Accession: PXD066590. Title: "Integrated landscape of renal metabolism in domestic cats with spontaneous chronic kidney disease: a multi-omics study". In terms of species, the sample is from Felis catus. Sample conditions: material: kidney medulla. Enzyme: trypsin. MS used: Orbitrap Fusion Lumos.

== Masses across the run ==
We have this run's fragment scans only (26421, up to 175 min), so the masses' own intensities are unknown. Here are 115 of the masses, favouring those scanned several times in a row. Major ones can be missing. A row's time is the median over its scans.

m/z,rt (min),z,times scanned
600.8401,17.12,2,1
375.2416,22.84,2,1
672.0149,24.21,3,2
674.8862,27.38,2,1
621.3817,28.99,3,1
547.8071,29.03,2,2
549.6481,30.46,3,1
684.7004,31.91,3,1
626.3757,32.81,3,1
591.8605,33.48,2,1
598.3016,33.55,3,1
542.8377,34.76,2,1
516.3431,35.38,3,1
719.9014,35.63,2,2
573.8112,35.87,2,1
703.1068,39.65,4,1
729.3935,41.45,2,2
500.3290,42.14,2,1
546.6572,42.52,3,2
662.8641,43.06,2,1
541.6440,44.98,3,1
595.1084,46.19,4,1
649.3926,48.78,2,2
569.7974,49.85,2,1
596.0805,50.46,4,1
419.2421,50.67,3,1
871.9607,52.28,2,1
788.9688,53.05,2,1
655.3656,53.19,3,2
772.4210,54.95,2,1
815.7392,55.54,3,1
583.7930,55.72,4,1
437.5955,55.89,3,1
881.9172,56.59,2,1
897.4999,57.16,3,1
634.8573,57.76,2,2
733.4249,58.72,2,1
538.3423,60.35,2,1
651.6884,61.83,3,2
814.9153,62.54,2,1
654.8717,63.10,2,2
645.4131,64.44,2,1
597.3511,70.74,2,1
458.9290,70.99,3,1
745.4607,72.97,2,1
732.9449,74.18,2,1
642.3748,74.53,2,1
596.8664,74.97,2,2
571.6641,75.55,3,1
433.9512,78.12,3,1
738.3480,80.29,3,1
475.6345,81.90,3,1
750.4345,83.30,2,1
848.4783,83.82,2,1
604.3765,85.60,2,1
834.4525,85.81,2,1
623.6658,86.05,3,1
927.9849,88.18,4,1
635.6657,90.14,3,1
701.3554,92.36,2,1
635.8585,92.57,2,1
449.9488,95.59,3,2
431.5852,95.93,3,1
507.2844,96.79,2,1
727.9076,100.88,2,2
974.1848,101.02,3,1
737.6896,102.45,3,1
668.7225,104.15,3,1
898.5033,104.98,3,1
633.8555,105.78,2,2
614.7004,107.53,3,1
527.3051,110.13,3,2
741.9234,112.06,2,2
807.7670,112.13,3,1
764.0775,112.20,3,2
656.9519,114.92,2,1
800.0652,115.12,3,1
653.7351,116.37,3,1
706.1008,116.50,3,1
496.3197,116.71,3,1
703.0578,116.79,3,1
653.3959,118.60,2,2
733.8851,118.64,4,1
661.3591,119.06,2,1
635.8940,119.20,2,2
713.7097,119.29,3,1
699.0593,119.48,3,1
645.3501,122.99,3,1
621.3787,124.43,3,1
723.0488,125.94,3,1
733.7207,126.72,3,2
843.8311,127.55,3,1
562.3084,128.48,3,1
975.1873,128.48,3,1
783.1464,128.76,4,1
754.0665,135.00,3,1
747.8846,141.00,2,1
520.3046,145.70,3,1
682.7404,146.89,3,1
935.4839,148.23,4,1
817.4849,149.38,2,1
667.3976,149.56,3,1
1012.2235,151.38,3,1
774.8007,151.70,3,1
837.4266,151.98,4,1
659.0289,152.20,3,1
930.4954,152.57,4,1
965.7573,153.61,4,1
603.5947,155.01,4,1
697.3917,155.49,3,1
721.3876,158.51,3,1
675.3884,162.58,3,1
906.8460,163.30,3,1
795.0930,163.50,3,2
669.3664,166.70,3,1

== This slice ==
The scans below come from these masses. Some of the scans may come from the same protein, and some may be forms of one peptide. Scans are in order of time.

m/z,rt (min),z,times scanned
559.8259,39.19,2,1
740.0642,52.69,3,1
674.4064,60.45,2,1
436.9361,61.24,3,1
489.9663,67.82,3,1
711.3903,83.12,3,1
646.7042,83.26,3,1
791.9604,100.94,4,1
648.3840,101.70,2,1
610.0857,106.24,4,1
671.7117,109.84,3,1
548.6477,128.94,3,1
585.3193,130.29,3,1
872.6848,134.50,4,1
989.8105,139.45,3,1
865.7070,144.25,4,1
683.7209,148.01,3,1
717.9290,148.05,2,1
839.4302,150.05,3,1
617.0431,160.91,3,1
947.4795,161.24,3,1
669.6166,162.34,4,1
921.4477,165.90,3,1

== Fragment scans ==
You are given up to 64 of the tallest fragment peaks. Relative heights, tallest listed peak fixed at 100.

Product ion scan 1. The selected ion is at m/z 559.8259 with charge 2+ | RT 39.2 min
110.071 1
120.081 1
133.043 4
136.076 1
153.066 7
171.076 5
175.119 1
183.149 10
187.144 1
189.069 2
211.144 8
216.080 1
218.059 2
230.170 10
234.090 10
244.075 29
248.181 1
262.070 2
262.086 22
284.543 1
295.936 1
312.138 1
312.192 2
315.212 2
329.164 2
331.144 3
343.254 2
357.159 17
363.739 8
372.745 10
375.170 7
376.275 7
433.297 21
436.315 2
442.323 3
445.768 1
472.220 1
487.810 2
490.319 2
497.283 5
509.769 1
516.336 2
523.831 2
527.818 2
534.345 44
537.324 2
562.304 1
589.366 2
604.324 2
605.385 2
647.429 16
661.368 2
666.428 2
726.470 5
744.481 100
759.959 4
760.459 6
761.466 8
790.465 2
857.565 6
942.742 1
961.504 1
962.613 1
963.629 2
Peaks accounted for:
744.481: y5
534.345: y3
244.075: b2-H2O
262.086: b2
433.297: y2
357.159: b3-H2O
647.429: y4
230.170: intact tag
372.745: y5++
183.149: LP-CO internal
234.090: a2
363.739: y5-H2O++
211.144: LP internal
376.275: y1
375.170: b3
857.565: y6
726.470: y5-H2O
133.043: a1
315.212: y4-H2O++
312.192: TLP internal
516.336: y3-H2O
472.220: b4
Shortlist: {"C(cam)TLPLTGK(tmt)": 0.99}
From: Succinyl-CoA:3-ketoacid-coenzyme A transferase (OXCT1, A0ABI7Z214)

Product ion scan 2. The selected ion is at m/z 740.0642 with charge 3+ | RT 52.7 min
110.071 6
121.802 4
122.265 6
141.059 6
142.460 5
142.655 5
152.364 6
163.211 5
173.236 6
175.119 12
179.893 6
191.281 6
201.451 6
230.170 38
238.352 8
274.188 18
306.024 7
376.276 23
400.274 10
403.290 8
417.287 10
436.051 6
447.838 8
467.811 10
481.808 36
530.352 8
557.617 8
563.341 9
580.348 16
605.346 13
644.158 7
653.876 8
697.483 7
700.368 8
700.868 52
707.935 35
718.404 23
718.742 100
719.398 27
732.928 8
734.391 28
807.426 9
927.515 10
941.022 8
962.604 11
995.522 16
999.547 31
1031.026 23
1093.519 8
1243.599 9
Peaks accounted for:
700.868: b7++
230.170: intact tag
481.808: b4++
734.391: p-NH3+++
376.276: y1
605.346: y3
962.604: b4
417.287: b3++
563.341: b5++
807.426: b9++
1093.519: y7
Shortlist: {"(tmt)-K(tmt)FVEYC(cam)DVNNDK(tmt)": 0.99}
From: SPARC related modular calcium binding 2 (SMOC2, A0ABI7Y763)

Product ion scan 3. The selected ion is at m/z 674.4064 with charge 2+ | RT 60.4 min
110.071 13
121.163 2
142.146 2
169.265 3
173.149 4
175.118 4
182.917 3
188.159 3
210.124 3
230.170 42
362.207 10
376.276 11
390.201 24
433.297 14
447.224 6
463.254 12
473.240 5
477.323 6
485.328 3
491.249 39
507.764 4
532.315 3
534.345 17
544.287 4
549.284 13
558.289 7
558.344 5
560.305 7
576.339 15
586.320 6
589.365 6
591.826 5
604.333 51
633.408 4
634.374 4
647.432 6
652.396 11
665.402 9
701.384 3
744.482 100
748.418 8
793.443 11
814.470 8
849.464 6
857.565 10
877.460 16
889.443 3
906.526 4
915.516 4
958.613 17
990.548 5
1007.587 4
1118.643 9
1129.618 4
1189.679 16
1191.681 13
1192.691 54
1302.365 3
Compared with scan 1, the neutral mass is about 229.16 Da heavier. Shared peaks include that scan's y1, y2, y3, y4, y5 and y6. Moved by the same mass: scan 1's b2 to 491.249, b3 to 604.333, b4 to 701.384.
Peaks accounted for:
744.482: y5
604.333: b3
230.170: intact tag
491.249: b2
390.201: b1
534.345: y3
958.613: y7
576.339: a3
433.297: y2
463.254: a2
376.276: y1
857.565: y6
362.207: a1
665.402: p-H2O++
814.470: b5
647.432: y4
586.320: b3-H2O
473.240: b2-H2O
915.516: b6
701.384: b4
Shortlist: {"(tmt)-C(cam)TLPLTGK(tmt)": 0.99}
From: Succinyl-CoA:3-ketoacid-coenzyme A transferase (OXCT1, A0ABI7Z214)
Likely also present: (tmt)-ASFVNEHTIC(cam)GVTK(tmt) (3+), giving y2 477.323, b4 634.374, b5 748.418, y5 793.443, b6 877.460, y6 906.526

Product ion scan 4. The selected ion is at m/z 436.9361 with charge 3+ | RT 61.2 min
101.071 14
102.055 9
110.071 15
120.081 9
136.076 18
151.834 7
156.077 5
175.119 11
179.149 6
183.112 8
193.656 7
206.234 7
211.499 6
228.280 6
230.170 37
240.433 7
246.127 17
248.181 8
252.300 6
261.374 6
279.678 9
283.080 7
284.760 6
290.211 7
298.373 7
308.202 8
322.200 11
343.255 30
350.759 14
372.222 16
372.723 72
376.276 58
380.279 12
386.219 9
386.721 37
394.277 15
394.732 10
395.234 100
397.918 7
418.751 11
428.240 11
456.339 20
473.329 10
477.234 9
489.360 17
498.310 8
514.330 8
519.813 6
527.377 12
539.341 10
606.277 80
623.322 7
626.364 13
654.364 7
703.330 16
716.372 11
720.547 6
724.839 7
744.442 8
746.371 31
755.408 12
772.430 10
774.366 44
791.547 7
Peaks accounted for:
376.276: y1
230.170: intact tag
343.255: b1
456.339: b2
136.076: imm. Y
101.071: imm. Q
527.377: b3
539.341: y2
654.364: y3
Shortlist: {"(tmt)-LIAQDYK(tmt)": 0.70, "(tmt)-LLAQDYK(tmt)": 0.30}
The I/L forms fit the peaks equally well.
From: Golgi apparatus protein 1 (GLG1, A0ABI7W0W0)

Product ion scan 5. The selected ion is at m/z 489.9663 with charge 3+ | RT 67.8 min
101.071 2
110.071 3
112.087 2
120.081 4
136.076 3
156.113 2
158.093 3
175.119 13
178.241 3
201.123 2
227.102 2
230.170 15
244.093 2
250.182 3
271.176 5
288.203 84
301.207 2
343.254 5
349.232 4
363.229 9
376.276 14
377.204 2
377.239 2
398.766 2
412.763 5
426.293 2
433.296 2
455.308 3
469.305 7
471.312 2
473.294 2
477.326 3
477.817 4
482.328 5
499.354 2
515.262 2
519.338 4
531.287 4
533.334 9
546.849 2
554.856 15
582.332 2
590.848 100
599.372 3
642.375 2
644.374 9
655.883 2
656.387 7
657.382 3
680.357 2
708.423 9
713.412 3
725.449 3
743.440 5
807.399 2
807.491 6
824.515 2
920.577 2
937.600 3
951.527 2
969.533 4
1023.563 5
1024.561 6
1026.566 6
Peaks accounted for:
590.848: b8++
288.203: y2
230.170: intact tag
175.119: y1
708.423: b4-NH3
644.374: y5
363.229: b4++
533.334: b7++
469.305: b6++
807.491: b5-NH3
271.176: y2-NH3
343.254: b1
743.440: y6
412.763: b5++
482.328: b2-NH3
969.533: y8
531.287: y4
158.093: y1-NH3
250.182: b2++
937.600: b6
725.449: b4
920.577: b6-NH3
499.354: b2
824.515: b5
227.102: PE internal
101.071: imm. Q
951.527: y8-H2O
582.332: b8-NH3++
112.087: imm. R-NH3
244.093: QD internal
Shortlist: {"(tmt)-LRPEVLQDLR": 0.99}
From: Hippocalcin-like protein 1 (HPCAL1, A0ABI7X9A2)

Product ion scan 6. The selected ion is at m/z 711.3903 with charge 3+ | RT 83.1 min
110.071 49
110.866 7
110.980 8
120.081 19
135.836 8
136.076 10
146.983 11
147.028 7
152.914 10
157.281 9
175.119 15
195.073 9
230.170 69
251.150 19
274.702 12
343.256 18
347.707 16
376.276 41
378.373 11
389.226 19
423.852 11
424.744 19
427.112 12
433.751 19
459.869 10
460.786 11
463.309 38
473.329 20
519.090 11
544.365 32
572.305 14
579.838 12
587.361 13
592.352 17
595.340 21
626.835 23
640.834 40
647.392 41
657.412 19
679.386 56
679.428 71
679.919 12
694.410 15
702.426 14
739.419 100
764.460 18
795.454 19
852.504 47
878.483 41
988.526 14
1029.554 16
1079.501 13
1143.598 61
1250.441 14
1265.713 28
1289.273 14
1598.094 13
Peaks accounted for:
739.419: y4
230.170: intact tag
1143.598: b8
110.071: imm. H
852.504: y5
376.276: y1
640.834: b9++
463.309: y2
595.340: b3
795.454: b5
389.226: b5-H2O++
433.751: b6++
424.744: b6-H2O++
120.081: imm. F
251.150: HL internal
592.352: y3
1029.554: b7
347.707: b4++
694.410: b4
572.305: b8++
136.076: imm. Y
Shortlist: {"(tmt)-DHLVTAYNHLFESK(tmt)": 0.99}
From: peptidylprolyl isomerase (FKBP3, A0ABI7WIB1)

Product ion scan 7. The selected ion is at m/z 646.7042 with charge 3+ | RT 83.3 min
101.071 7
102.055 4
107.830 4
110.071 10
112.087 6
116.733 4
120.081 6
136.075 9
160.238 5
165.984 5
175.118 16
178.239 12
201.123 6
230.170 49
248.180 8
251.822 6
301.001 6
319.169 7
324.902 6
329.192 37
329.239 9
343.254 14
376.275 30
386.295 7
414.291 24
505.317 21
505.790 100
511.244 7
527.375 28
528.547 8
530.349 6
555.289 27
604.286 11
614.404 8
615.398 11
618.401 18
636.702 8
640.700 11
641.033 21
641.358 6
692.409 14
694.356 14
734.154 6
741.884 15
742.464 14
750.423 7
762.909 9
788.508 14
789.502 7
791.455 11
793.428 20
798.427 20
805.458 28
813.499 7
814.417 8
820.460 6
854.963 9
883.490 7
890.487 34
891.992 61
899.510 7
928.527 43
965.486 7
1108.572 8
Peaks accounted for:
505.790: y9++
230.170: intact tag
928.527: b7
329.192: y3
527.375: b3
805.458: b13++
555.289: y5
414.291: b2
641.033: p-NH3+++
793.428: y7-NH3
798.427: y15++
175.118: y1
343.254: b1
742.464: b5
692.409: b11++
694.356: y6-NH3
640.700: p-H2O+++
762.909: y14++
1108.572: y10-NH3
614.404: b4
813.499: b6
386.295: a2
101.071: imm. Q
201.123: LS internal
112.087: imm. R-NH3
102.055: imm. E
Shortlist: {"(tmt)-LALSQADSLVRPEGPR": 0.99}
From: Translocase of inner mitochondrial membrane 29 (TIMM29, A0ABI8AM58)

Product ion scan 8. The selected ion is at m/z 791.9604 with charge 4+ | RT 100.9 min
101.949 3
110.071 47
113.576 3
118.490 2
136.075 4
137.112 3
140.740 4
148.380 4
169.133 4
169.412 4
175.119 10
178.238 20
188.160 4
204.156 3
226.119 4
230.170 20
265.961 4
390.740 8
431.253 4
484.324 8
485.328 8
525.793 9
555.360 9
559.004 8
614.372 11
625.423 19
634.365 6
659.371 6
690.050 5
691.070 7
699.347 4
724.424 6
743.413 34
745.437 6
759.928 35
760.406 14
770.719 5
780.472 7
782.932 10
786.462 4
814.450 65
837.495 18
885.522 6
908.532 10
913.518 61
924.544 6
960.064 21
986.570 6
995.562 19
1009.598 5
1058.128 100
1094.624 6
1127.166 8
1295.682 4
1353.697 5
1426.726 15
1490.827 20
Peaks accounted for:
1058.128: y19++
814.450: b6
913.518: b7
110.071: imm. H
743.413: b5
960.064: y17++
1490.827: y15
230.170: intact tag
995.562: y10
625.423: PVAK(tmt) internal
837.495: y8
614.372: b4
908.532: y9
175.119: y1
525.793: b8++
555.360: y5
390.740: y7++
485.328: b3
484.324: y4
559.004: b12+++
691.070: b16+++
780.472: y7
1094.624: y11
885.522: a7
634.365: b14+++
659.371: b11++
924.544: y16++
986.570: b15++
1009.598: y18++
226.119: PQ internal
Shortlist: {"(tmt)-ALAEEAVHPVAK(tmt)PEAVVSAGPQAPVLR": 0.99}
From: Large ribosomal subunit protein uL4m (MRPL4, A0ABI7Z8E4)

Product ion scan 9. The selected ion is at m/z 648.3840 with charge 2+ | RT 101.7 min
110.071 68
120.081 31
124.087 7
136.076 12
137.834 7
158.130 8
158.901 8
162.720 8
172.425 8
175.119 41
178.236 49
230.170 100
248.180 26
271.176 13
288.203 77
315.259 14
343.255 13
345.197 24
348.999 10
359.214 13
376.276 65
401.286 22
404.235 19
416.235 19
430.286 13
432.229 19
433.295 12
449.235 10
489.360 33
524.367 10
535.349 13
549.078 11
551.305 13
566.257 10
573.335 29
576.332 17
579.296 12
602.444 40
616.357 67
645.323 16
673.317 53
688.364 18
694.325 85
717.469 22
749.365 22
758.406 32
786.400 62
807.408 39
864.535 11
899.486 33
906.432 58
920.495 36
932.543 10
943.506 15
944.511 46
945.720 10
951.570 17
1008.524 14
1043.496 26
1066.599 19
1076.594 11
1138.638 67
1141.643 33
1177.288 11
Peaks accounted for:
230.170: intact tag
694.325: b4
376.276: y1
602.444: y3
807.408: b5
920.495: b6
489.360: y2
120.081: imm. F
345.197: b1
717.469: y4
404.235: a2
432.229: b2
951.570: y6
551.305: a3
579.296: b3
864.535: y5
Shortlist: {"(tmt)-DSFDIIK(tmt)": 0.99}
From: Fibulin-1 (FBLN1, A0ABI7Y0U6)

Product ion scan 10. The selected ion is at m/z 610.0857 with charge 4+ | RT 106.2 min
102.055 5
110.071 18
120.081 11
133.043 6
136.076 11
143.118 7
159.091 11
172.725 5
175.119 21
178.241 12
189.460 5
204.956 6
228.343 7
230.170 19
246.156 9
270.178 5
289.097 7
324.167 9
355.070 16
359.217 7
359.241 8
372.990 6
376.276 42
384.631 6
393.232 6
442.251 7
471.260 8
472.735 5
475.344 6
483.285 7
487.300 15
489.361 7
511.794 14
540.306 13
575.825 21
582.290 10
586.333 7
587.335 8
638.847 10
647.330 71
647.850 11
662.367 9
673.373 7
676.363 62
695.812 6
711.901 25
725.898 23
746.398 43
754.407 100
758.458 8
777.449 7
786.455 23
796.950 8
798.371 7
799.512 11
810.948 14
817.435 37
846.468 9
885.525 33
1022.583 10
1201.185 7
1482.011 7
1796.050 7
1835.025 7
Peaks accounted for:
754.407: b15++
647.330: y5
676.363: b13++
746.398: y6
817.435: y7
885.525: b7
786.455: b6
725.898: b14++
575.825: b10++
175.119: y1
230.170: intact tag
110.071: imm. H
487.300: y4
810.948: b16++
511.794: b8++
540.306: b9++
647.850: b12++
1022.583: b8
638.847: b12-H2O++
324.167: y5++
246.156: y2
846.468: b17++
758.458: a6
359.241: y3
673.373: b5
289.097: C(cam)Q internal
133.043: imm. C(cam)
102.055: imm. E
Shortlist: {"(tmt)-AGESVLVHGASGGVGLAVC(cam)QIAR": 0.99}
From: Enoyl reductase (ER) domain-containing protein (CRYZ, A0ABI7XTE9)

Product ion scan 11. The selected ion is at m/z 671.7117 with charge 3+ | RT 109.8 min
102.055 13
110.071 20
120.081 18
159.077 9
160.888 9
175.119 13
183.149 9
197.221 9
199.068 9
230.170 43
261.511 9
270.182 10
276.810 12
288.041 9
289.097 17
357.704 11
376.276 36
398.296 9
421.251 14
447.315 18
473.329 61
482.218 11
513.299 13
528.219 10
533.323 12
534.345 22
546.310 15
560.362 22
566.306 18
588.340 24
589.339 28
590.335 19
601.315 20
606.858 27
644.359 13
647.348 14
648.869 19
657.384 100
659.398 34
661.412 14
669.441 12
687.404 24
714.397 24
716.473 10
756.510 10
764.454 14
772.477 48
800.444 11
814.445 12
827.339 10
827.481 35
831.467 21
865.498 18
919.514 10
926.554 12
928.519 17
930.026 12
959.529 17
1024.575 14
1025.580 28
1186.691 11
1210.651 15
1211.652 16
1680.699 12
Peaks accounted for:
230.170: intact tag
376.276: y1
827.481: b6
714.397: b5
534.345: y3
601.315: b4
110.071: imm. H
447.315: y2
102.055: imm. E
926.554: b7
800.444: y5
Shortlist: {"(tmt)-DAANILVMGVEHSAK(tmt)": 0.99}
From: DUF155 domain-containing protein (RMND1, A0ABI7Y338)

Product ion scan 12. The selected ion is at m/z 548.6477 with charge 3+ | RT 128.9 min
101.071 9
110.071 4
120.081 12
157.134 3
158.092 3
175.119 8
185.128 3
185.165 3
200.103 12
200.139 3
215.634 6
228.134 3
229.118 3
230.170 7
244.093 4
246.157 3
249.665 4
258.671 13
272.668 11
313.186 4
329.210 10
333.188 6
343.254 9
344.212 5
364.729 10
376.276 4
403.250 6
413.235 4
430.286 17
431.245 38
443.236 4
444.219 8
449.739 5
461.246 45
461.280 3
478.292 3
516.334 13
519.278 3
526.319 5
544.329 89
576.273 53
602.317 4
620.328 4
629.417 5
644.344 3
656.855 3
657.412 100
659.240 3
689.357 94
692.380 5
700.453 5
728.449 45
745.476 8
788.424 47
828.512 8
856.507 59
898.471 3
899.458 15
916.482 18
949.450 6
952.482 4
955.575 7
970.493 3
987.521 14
Peaks accounted for:
657.412: b4
689.357: y6
544.329: b3
856.507: b6
576.273: y5
788.424: y7
728.449: b5
461.246: y4
431.245: b2
916.482: y8
899.458: y8-NH3
987.521: y9
516.334: a3
200.103: AQ internal
101.071: imm. Q
175.119: y1
444.219: y4-NH3
828.512: a6
955.575: b7
230.170: intact tag
403.250: a2
333.188: y3
449.739: y8-H2O++
700.453: a5
344.212: b1
526.319: b3-H2O
629.417: a4
443.236: y4-H2O
244.093: DQ internal
413.235: b2-H2O
313.186: LAQ internal
157.134: LA-CO internal
229.118: LD internal
185.128: LA internal
970.493: y9-NH3
246.157: y2
158.092: y1-NH3
200.139: QV-CO internal
898.471: y8-H2O
228.134: QV internal
Shortlist: {"(tmt)-NSILAQVLDQSAR": 0.99}
From: Programmed cell death 5 (PDCD5, A0ABI7W7V1)

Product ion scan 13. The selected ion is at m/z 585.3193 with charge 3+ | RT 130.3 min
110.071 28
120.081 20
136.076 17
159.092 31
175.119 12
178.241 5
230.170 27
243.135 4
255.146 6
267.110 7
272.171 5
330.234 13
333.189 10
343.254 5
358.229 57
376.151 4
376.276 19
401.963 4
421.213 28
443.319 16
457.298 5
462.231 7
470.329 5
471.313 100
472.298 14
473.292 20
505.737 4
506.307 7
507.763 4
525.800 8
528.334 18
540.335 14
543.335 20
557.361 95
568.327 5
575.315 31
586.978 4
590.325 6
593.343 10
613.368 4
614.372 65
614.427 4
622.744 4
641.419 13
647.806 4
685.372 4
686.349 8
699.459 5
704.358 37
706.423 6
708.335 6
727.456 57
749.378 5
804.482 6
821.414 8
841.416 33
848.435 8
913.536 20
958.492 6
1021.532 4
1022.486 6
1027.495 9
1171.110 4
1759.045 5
Peaks accounted for:
614.372: b4
727.456: b5
704.358: y6
841.416: y7
575.315: y5
159.092: imm. W
421.213: y7++
110.071: imm. H
230.170: intact tag
543.335: b3
913.536: b6
472.298: b2
175.119: y1
333.189: y3
1027.495: y8
686.349: y6-H2O
525.800: b7++
462.231: y4
267.110: HE internal
590.325: b8++
699.459: a5
343.254: b1
505.737: y8-NH3++
243.135: EI internal
Shortlist: {"(tmt)-IEAAIWHEIEASR": 0.99}
From: Large ribosomal subunit protein bL19m (MRPL19, A0ABI7Z790)

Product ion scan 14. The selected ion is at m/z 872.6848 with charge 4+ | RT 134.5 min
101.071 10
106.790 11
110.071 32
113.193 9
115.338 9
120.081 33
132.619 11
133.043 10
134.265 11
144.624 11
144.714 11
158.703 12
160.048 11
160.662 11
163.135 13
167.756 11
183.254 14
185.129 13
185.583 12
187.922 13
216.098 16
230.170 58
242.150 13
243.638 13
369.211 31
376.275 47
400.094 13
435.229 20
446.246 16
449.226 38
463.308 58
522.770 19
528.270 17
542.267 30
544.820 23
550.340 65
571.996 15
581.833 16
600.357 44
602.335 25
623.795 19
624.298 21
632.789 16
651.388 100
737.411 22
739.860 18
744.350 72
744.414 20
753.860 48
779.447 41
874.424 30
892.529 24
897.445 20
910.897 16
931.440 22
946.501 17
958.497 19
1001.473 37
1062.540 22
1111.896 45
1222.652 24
Peaks accounted for:
651.388: y4
744.350: b11-H2O++
550.340: y3
230.170: intact tag
463.308: y2
376.275: y1
600.357: b4
779.447: y5
449.226: b6++
1001.473: b16-H2O++
120.081: imm. F
110.071: imm. H
369.211: b5++
542.267: b7++
1222.652: y9
892.529: y6
1062.540: y18-NH3++
931.440: b14++
737.411: b5
624.298: b8++ M+1
897.445: b6
623.795: b8++
216.098: TN internal
242.150: LQ internal
133.043: imm. C(cam)
101.071: imm. Q
Shortlist: {"(tmt)-GDVVHC(cam)WYTGTLQDGTVFDTNIQTSSK(tmt)": 0.99}
From: peptidylprolyl isomerase (FKBP3, A0ABI7WIB1)

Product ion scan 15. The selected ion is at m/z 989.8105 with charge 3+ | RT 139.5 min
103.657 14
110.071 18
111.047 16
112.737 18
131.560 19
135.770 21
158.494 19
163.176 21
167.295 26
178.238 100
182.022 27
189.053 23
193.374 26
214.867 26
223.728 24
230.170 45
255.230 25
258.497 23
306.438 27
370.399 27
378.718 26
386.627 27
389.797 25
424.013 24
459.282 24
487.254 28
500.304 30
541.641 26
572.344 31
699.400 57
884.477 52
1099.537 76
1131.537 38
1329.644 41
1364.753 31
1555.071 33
Peaks accounted for:
1099.537: y9
699.400: b5
884.477: b7
230.170: intact tag
1329.644: y11
1131.537: b9
500.304: b3
Shortlist: {"(tmt)-AAQAQGQSC(cam)EYTLMVGYQC(cam)GLVFR via the M+1 peak": 0.90}
From: Fibulin-1 (FBLN1, A0ABI7Y0U6)

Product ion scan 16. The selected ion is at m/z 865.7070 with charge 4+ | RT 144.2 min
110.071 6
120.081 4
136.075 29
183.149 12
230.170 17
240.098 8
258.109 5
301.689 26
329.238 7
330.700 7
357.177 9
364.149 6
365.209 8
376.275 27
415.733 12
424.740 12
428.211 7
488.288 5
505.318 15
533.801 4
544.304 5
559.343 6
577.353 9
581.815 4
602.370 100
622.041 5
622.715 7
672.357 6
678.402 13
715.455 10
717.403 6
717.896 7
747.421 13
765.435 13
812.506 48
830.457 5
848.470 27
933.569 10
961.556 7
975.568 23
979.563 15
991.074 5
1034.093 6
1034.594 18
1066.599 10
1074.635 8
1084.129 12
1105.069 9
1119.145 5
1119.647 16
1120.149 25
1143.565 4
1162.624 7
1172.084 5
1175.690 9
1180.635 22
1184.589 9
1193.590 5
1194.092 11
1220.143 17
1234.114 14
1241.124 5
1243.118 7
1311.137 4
Peaks accounted for:
602.370: y3
812.506: y5
136.075: imm. Y
848.470: b6-H2O
376.275: y1
301.689: y3++
975.568: y6
1180.635: b10
230.170: intact tag
505.318: y2
979.563: b7
1234.114: b22-H2O++
765.435: b5
747.421: b5-H2O
678.402: b4
1194.092: b21++ M+1
715.455: y4
1066.599: b8
1184.589: b21-H2O++
577.353: b3
1175.690: y8
1074.635: y7
329.238: b1
1243.118: b22++
1162.624: b10-H2O
961.556: b7-H2O
110.071: imm. H
364.149: YAE internal
559.343: b3-H2O
488.288: y6++
258.109: AAD internal
1193.590: b21++
1241.124: y21++
120.081: imm. F
Shortlist: {"(tmt)-VFTTSTISGGYAEYALAADHTVYPLPEK(tmt)": 0.99}
From: Enoyl reductase (ER) domain-containing protein (CRYZ, A0ABI7XTE9)

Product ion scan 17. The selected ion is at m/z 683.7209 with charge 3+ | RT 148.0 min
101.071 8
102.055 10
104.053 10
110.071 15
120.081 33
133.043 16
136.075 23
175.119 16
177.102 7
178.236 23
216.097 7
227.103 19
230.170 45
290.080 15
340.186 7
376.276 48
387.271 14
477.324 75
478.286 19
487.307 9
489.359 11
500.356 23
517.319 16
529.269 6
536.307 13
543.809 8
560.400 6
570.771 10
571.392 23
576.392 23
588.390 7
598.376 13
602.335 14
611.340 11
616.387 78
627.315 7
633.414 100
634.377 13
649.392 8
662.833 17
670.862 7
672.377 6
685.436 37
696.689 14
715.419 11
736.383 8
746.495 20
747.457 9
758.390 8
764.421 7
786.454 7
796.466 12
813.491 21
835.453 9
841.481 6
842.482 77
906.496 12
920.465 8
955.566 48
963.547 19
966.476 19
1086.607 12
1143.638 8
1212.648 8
Peaks accounted for:
633.414: y4
616.387: b4
842.482: b6
477.324: y2
955.566: b7
376.276: y1
230.170: intact tag
576.392: y3
746.495: y5
227.103: PE internal
963.547: y7
133.043: imm. C(cam)
517.319: b3
598.376: b4-H2O
1086.607: b8
104.053: imm. M
102.055: imm. E
1143.638: b9
588.390: a4
340.186: PEL internal
Shortlist: {"(tmt)-SISVPELMGC(cam)LGVTK(tmt)": 0.99}
From: SPARC related modular calcium binding 2 (SMOC2, A0ABI7Y763)

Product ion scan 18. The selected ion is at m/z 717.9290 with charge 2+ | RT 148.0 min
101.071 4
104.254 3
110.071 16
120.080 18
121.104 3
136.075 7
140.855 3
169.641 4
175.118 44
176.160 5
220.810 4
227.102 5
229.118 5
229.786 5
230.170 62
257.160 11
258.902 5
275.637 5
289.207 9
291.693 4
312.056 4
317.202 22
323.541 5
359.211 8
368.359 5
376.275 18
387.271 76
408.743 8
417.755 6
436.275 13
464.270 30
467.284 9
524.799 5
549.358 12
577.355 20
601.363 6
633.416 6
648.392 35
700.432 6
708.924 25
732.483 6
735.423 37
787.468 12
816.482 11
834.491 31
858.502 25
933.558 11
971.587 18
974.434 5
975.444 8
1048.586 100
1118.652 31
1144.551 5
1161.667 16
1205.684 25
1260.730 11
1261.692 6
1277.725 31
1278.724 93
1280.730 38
Peaks accounted for:
1048.586: b8
387.271: y3
230.170: intact tag
175.118: y1
735.423: b5
648.392: b4
834.491: b6
1118.652: y10
464.270: b2
708.924: p-H2O++
858.502: y8
317.202: b1
577.355: b3
120.080: imm. F
971.587: y9
1161.667: b9
436.275: a2
787.468: y7
549.358: a3
933.558: b7
1260.730: b10
816.482: b6-H2O
257.160: y2-NH3
289.207: a1
700.432: y6
601.363: y5
229.118: DI internal
Shortlist: {"(tmt)-SFLASVVDIVR": 0.99}
From: Pyridoxal kinase (PDXK, A0ABI7XNQ4)

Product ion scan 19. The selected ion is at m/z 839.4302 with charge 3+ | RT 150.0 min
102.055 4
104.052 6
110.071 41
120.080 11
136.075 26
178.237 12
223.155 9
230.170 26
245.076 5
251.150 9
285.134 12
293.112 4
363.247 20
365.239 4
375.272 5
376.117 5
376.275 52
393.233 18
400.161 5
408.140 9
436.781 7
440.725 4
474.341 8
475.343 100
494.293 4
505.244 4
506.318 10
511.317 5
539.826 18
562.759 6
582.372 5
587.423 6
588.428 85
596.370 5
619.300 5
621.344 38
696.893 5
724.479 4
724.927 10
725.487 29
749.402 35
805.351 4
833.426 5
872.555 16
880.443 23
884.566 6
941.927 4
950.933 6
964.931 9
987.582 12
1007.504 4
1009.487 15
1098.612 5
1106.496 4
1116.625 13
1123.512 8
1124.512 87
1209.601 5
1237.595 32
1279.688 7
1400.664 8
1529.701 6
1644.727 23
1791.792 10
Peaks accounted for:
475.343: y2
1124.512: b7
588.428: y3
376.275: y1
110.071: imm. H
621.344: b3
749.402: b4
1237.595: b8
725.487: y4
230.170: intact tag
136.075: imm. Y
880.443: b5
1644.727: b11
363.247: y4++
393.233: b1
872.555: y5
1009.487: b6
1116.625: y7
285.134: FH internal
987.582: y6
120.080: imm. F
506.318: b2
1791.792: b12
251.150: HI internal
964.931: b13++
408.140: YED internal
223.155: HI-CO internal
1400.664: b9
436.781: y5++
1279.688: y8
1529.701: b10
104.052: imm. M
376.117: MED internal
1209.601: a8
696.893: y9++
400.161: DFH internal
245.076: ED internal
833.426: p-H2O+++
1098.612: y7-H2O
365.239: a1
494.293: y6++
102.055: imm. E
293.112: YE internal
1106.496: b7-H2O
Shortlist: {"(tmt)-YLDQMEDLYEDFHIVK(tmt)": 0.99}
From: ArsA/GET3 Anion-transporting ATPase-like domain-containing protein (GET3, A0ABI8AKK6)

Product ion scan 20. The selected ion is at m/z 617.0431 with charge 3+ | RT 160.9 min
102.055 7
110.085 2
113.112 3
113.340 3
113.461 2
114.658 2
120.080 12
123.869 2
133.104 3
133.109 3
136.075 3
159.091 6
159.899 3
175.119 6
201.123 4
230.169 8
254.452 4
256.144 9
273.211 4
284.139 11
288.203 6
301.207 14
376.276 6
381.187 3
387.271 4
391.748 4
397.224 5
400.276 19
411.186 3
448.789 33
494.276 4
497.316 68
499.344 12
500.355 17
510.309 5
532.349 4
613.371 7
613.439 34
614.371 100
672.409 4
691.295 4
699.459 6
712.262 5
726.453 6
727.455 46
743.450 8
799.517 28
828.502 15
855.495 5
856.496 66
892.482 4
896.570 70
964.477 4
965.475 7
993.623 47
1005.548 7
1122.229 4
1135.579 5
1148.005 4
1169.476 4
Peaks accounted for:
614.371: b4
896.570: y7
497.316: y8++
856.496: b6
993.623: y8
727.455: b5
613.439: y5
448.789: y7++
799.517: y6
400.276: b2
500.355: y4
828.502: a6
301.207: b1
499.344: b3
284.139: PW internal
256.144: PW-CO internal
230.169: intact tag
102.055: imm. E
175.119: y1
159.091: imm. W
699.459: a5
288.203: y2
510.309: PWIL internal
397.224: PWI internal
273.211: a1
391.748: y6-NH3++
387.271: y3
494.276: PPWI internal
Shortlist: {"(tmt)-AVVDLEPPWILVLR": 0.99}
From: Ig-like domain-containing protein (FCGR2B, A0ABI7XBL7)

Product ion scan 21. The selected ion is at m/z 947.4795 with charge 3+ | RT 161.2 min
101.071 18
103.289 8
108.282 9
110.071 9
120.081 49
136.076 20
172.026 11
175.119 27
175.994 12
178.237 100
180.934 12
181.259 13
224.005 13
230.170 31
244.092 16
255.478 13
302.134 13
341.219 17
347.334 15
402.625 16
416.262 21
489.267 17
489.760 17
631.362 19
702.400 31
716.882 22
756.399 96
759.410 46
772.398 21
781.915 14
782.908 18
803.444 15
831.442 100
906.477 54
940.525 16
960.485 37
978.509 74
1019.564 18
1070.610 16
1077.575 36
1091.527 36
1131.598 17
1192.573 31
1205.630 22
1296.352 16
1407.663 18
Peaks accounted for:
831.442: b6
756.399: y6
978.509: b7
120.081: imm. F
960.485: y8
1077.575: b8
1091.527: y9
230.170: intact tag
1192.573: y10
702.400: b5
175.119: y1
1205.630: b9
416.262: y3
631.362: b4
101.071: imm. Q
1407.663: y12
244.092: QD internal
803.444: a6
Shortlist: {"(tmt)-NSSLAEFVQNLSQTMGFPQDQIR via the M+1 peak": 0.99}
From: Ubiquitin carboxyl-terminal hydrolase 7 (USP7, A0ABI7WNU8)

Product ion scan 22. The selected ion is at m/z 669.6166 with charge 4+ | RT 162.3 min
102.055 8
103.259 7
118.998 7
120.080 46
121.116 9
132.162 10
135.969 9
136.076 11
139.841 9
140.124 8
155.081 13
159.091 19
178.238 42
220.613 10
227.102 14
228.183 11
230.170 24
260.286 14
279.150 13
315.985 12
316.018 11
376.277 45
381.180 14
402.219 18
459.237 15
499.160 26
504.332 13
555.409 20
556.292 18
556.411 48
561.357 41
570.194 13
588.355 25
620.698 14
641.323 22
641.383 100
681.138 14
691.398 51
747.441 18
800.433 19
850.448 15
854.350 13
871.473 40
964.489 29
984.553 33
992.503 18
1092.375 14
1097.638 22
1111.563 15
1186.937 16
Peaks accounted for:
120.080: imm. F
376.277: y1
561.357: y3
871.473: b6
984.553: b7
230.170: intact tag
1097.638: b8
159.091: imm. W
800.433: b5
747.441: y4
504.332: y2
102.055: imm. E
Shortlist: {"(tmt)-LQEEAALLNQEFAEIWGQK(tmt)": 0.90}
From: Angiotensin-converting enzyme (ACE, A0ABI7Z7Y4)

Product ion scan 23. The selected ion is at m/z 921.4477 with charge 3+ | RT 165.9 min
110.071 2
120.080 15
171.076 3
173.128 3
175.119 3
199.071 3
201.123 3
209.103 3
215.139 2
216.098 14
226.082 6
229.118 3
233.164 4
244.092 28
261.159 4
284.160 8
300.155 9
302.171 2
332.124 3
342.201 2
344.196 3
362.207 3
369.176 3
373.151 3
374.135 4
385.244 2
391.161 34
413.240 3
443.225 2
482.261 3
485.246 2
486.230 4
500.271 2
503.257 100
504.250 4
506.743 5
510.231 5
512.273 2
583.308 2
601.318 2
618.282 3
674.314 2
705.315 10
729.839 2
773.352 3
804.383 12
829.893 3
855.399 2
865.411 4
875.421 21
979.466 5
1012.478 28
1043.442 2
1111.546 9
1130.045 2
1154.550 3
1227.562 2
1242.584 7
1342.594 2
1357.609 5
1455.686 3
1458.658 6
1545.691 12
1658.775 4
Peaks accounted for:
503.257: y5
391.161: b3
1012.478: y10
244.092: b2
875.421: y9
120.080: imm. F
216.098: a2
1545.691: y15
804.383: y8
705.315: y7
1111.546: y11
300.155: LDA internal
284.160: LTS-H2O internal
1242.584: y12
1458.658: y14
226.082: b2-H2O
979.466: y19++
1357.609: y13
506.743: y10++
865.411: y17++
261.159: FL internal
233.164: FL-CO internal
1658.775: y16
374.135: b3-NH3
486.230: b4-H2O
175.119: y1
829.893: y16++
362.207: FLT internal
373.151: b3-H2O
618.282: y6
209.103: HA internal
173.128: SI-CO internal
773.352: y15++
201.123: SI internal
229.118: LD internal
413.240: ILDA internal
344.196: FLT-H2O internal
485.246: y5-H2O
110.071: imm. H
674.314: b6-H2O
1130.045: y22++
215.139: LT internal
729.839: y14++
302.171: LTS internal
342.201: ILD internal
Shortlist: {"NEFLTSILDALSTDMVHAVSDPSSGR": 0.99}
From: SPARC related modular calcium binding 2 (SMOC2, A0ABI7Y763)

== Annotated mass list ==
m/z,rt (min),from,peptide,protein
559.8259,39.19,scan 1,C(cam)TLPLTGK(tmt),OXCT1
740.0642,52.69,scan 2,(tmt)-K(tmt)FVEYC(cam)DVNNDK(tmt),SMOC2
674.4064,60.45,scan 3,(tmt)-C(cam)TLPLTGK(tmt),OXCT1
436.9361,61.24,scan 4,(tmt)-LIAQDYK(tmt) (I or L uncertain),GLG1
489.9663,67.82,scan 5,(tmt)-LRPEVLQDLR,HPCAL1
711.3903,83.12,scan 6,(tmt)-DHLVTAYNHLFESK(tmt),FKBP3
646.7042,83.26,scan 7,(tmt)-LALSQADSLVRPEGPR,TIMM29
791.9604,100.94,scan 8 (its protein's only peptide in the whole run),(tmt)-ALAEEAVHPVAK(tmt)PEAVVSAGPQAPVLR,MRPL4 (rests on one peptide)
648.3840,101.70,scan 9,(tmt)-DSFDIIK(tmt),FBLN1
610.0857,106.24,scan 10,(tmt)-AGESVLVHGASGGVGLAVC(cam)QIAR,CRYZ
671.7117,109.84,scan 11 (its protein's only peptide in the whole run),(tmt)-DAANILVMGVEHSAK(tmt),RMND1 (rests on one peptide)
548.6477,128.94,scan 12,(tmt)-NSILAQVLDQSAR,PDCD5
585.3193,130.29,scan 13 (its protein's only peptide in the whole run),(tmt)-IEAAIWHEIEASR,MRPL19 (rests on one peptide)
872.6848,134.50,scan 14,(tmt)-GDVVHC(cam)WYTGTLQDGTVFDTNIQTSSK(tmt),FKBP3
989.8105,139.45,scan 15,(tmt)-AAQAQGQSC(cam)EYTLMVGYQC(cam)GLVFR via the M+1 peak,FBLN1
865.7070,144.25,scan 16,(tmt)-VFTTSTISGGYAEYALAADHTVYPLPEK(tmt),CRYZ
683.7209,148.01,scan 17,(tmt)-SISVPELMGC(cam)LGVTK(tmt),SMOC2
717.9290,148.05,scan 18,(tmt)-SFLASVVDIVR,PDXK
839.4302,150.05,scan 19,(tmt)-YLDQMEDLYEDFHIVK(tmt),GET3
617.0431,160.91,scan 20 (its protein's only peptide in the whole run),(tmt)-AVVDLEPPWILVLR,FCGR2B (rests on one peptide)
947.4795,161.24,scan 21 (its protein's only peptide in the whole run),(tmt)-NSSLAEFVQNLSQTMGFPQDQIR via the M+1 peak,USP7 (rests on one peptide)
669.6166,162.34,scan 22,(tmt)-LQEEAALLNQEFAEIWGQK(tmt),ACE
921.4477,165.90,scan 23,NEFLTSILDALSTDMVHAVSDPSSGR,SMOC2

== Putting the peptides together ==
- Scans 2, 17 and 23: 3 peptides of SPARC related modular calcium binding 2 (SMOC2, A0ABI7Y763). These scans cover residues 413-438 and 492-518 of its 547 residues.
- Scans 6 and 14: 2 peptides of peptidylprolyl isomerase (FKBP3, A0ABI7WIB1). These scans cover residues 57-70 and 128-154 of its 224 residues.
- Scans 9 and 15: 2 peptides of Fibulin-1 (FBLN1, A0ABI7Y0U6). These scans cover residues 117-140 and 645-651 of its 705 residues.
- Scans 10 and 16: 2 peptides of Enoyl reductase (ER) domain-containing protein (CRYZ, A0ABI7XTE9). These scans cover residues 114-141 and 169-191 of its 351 residues.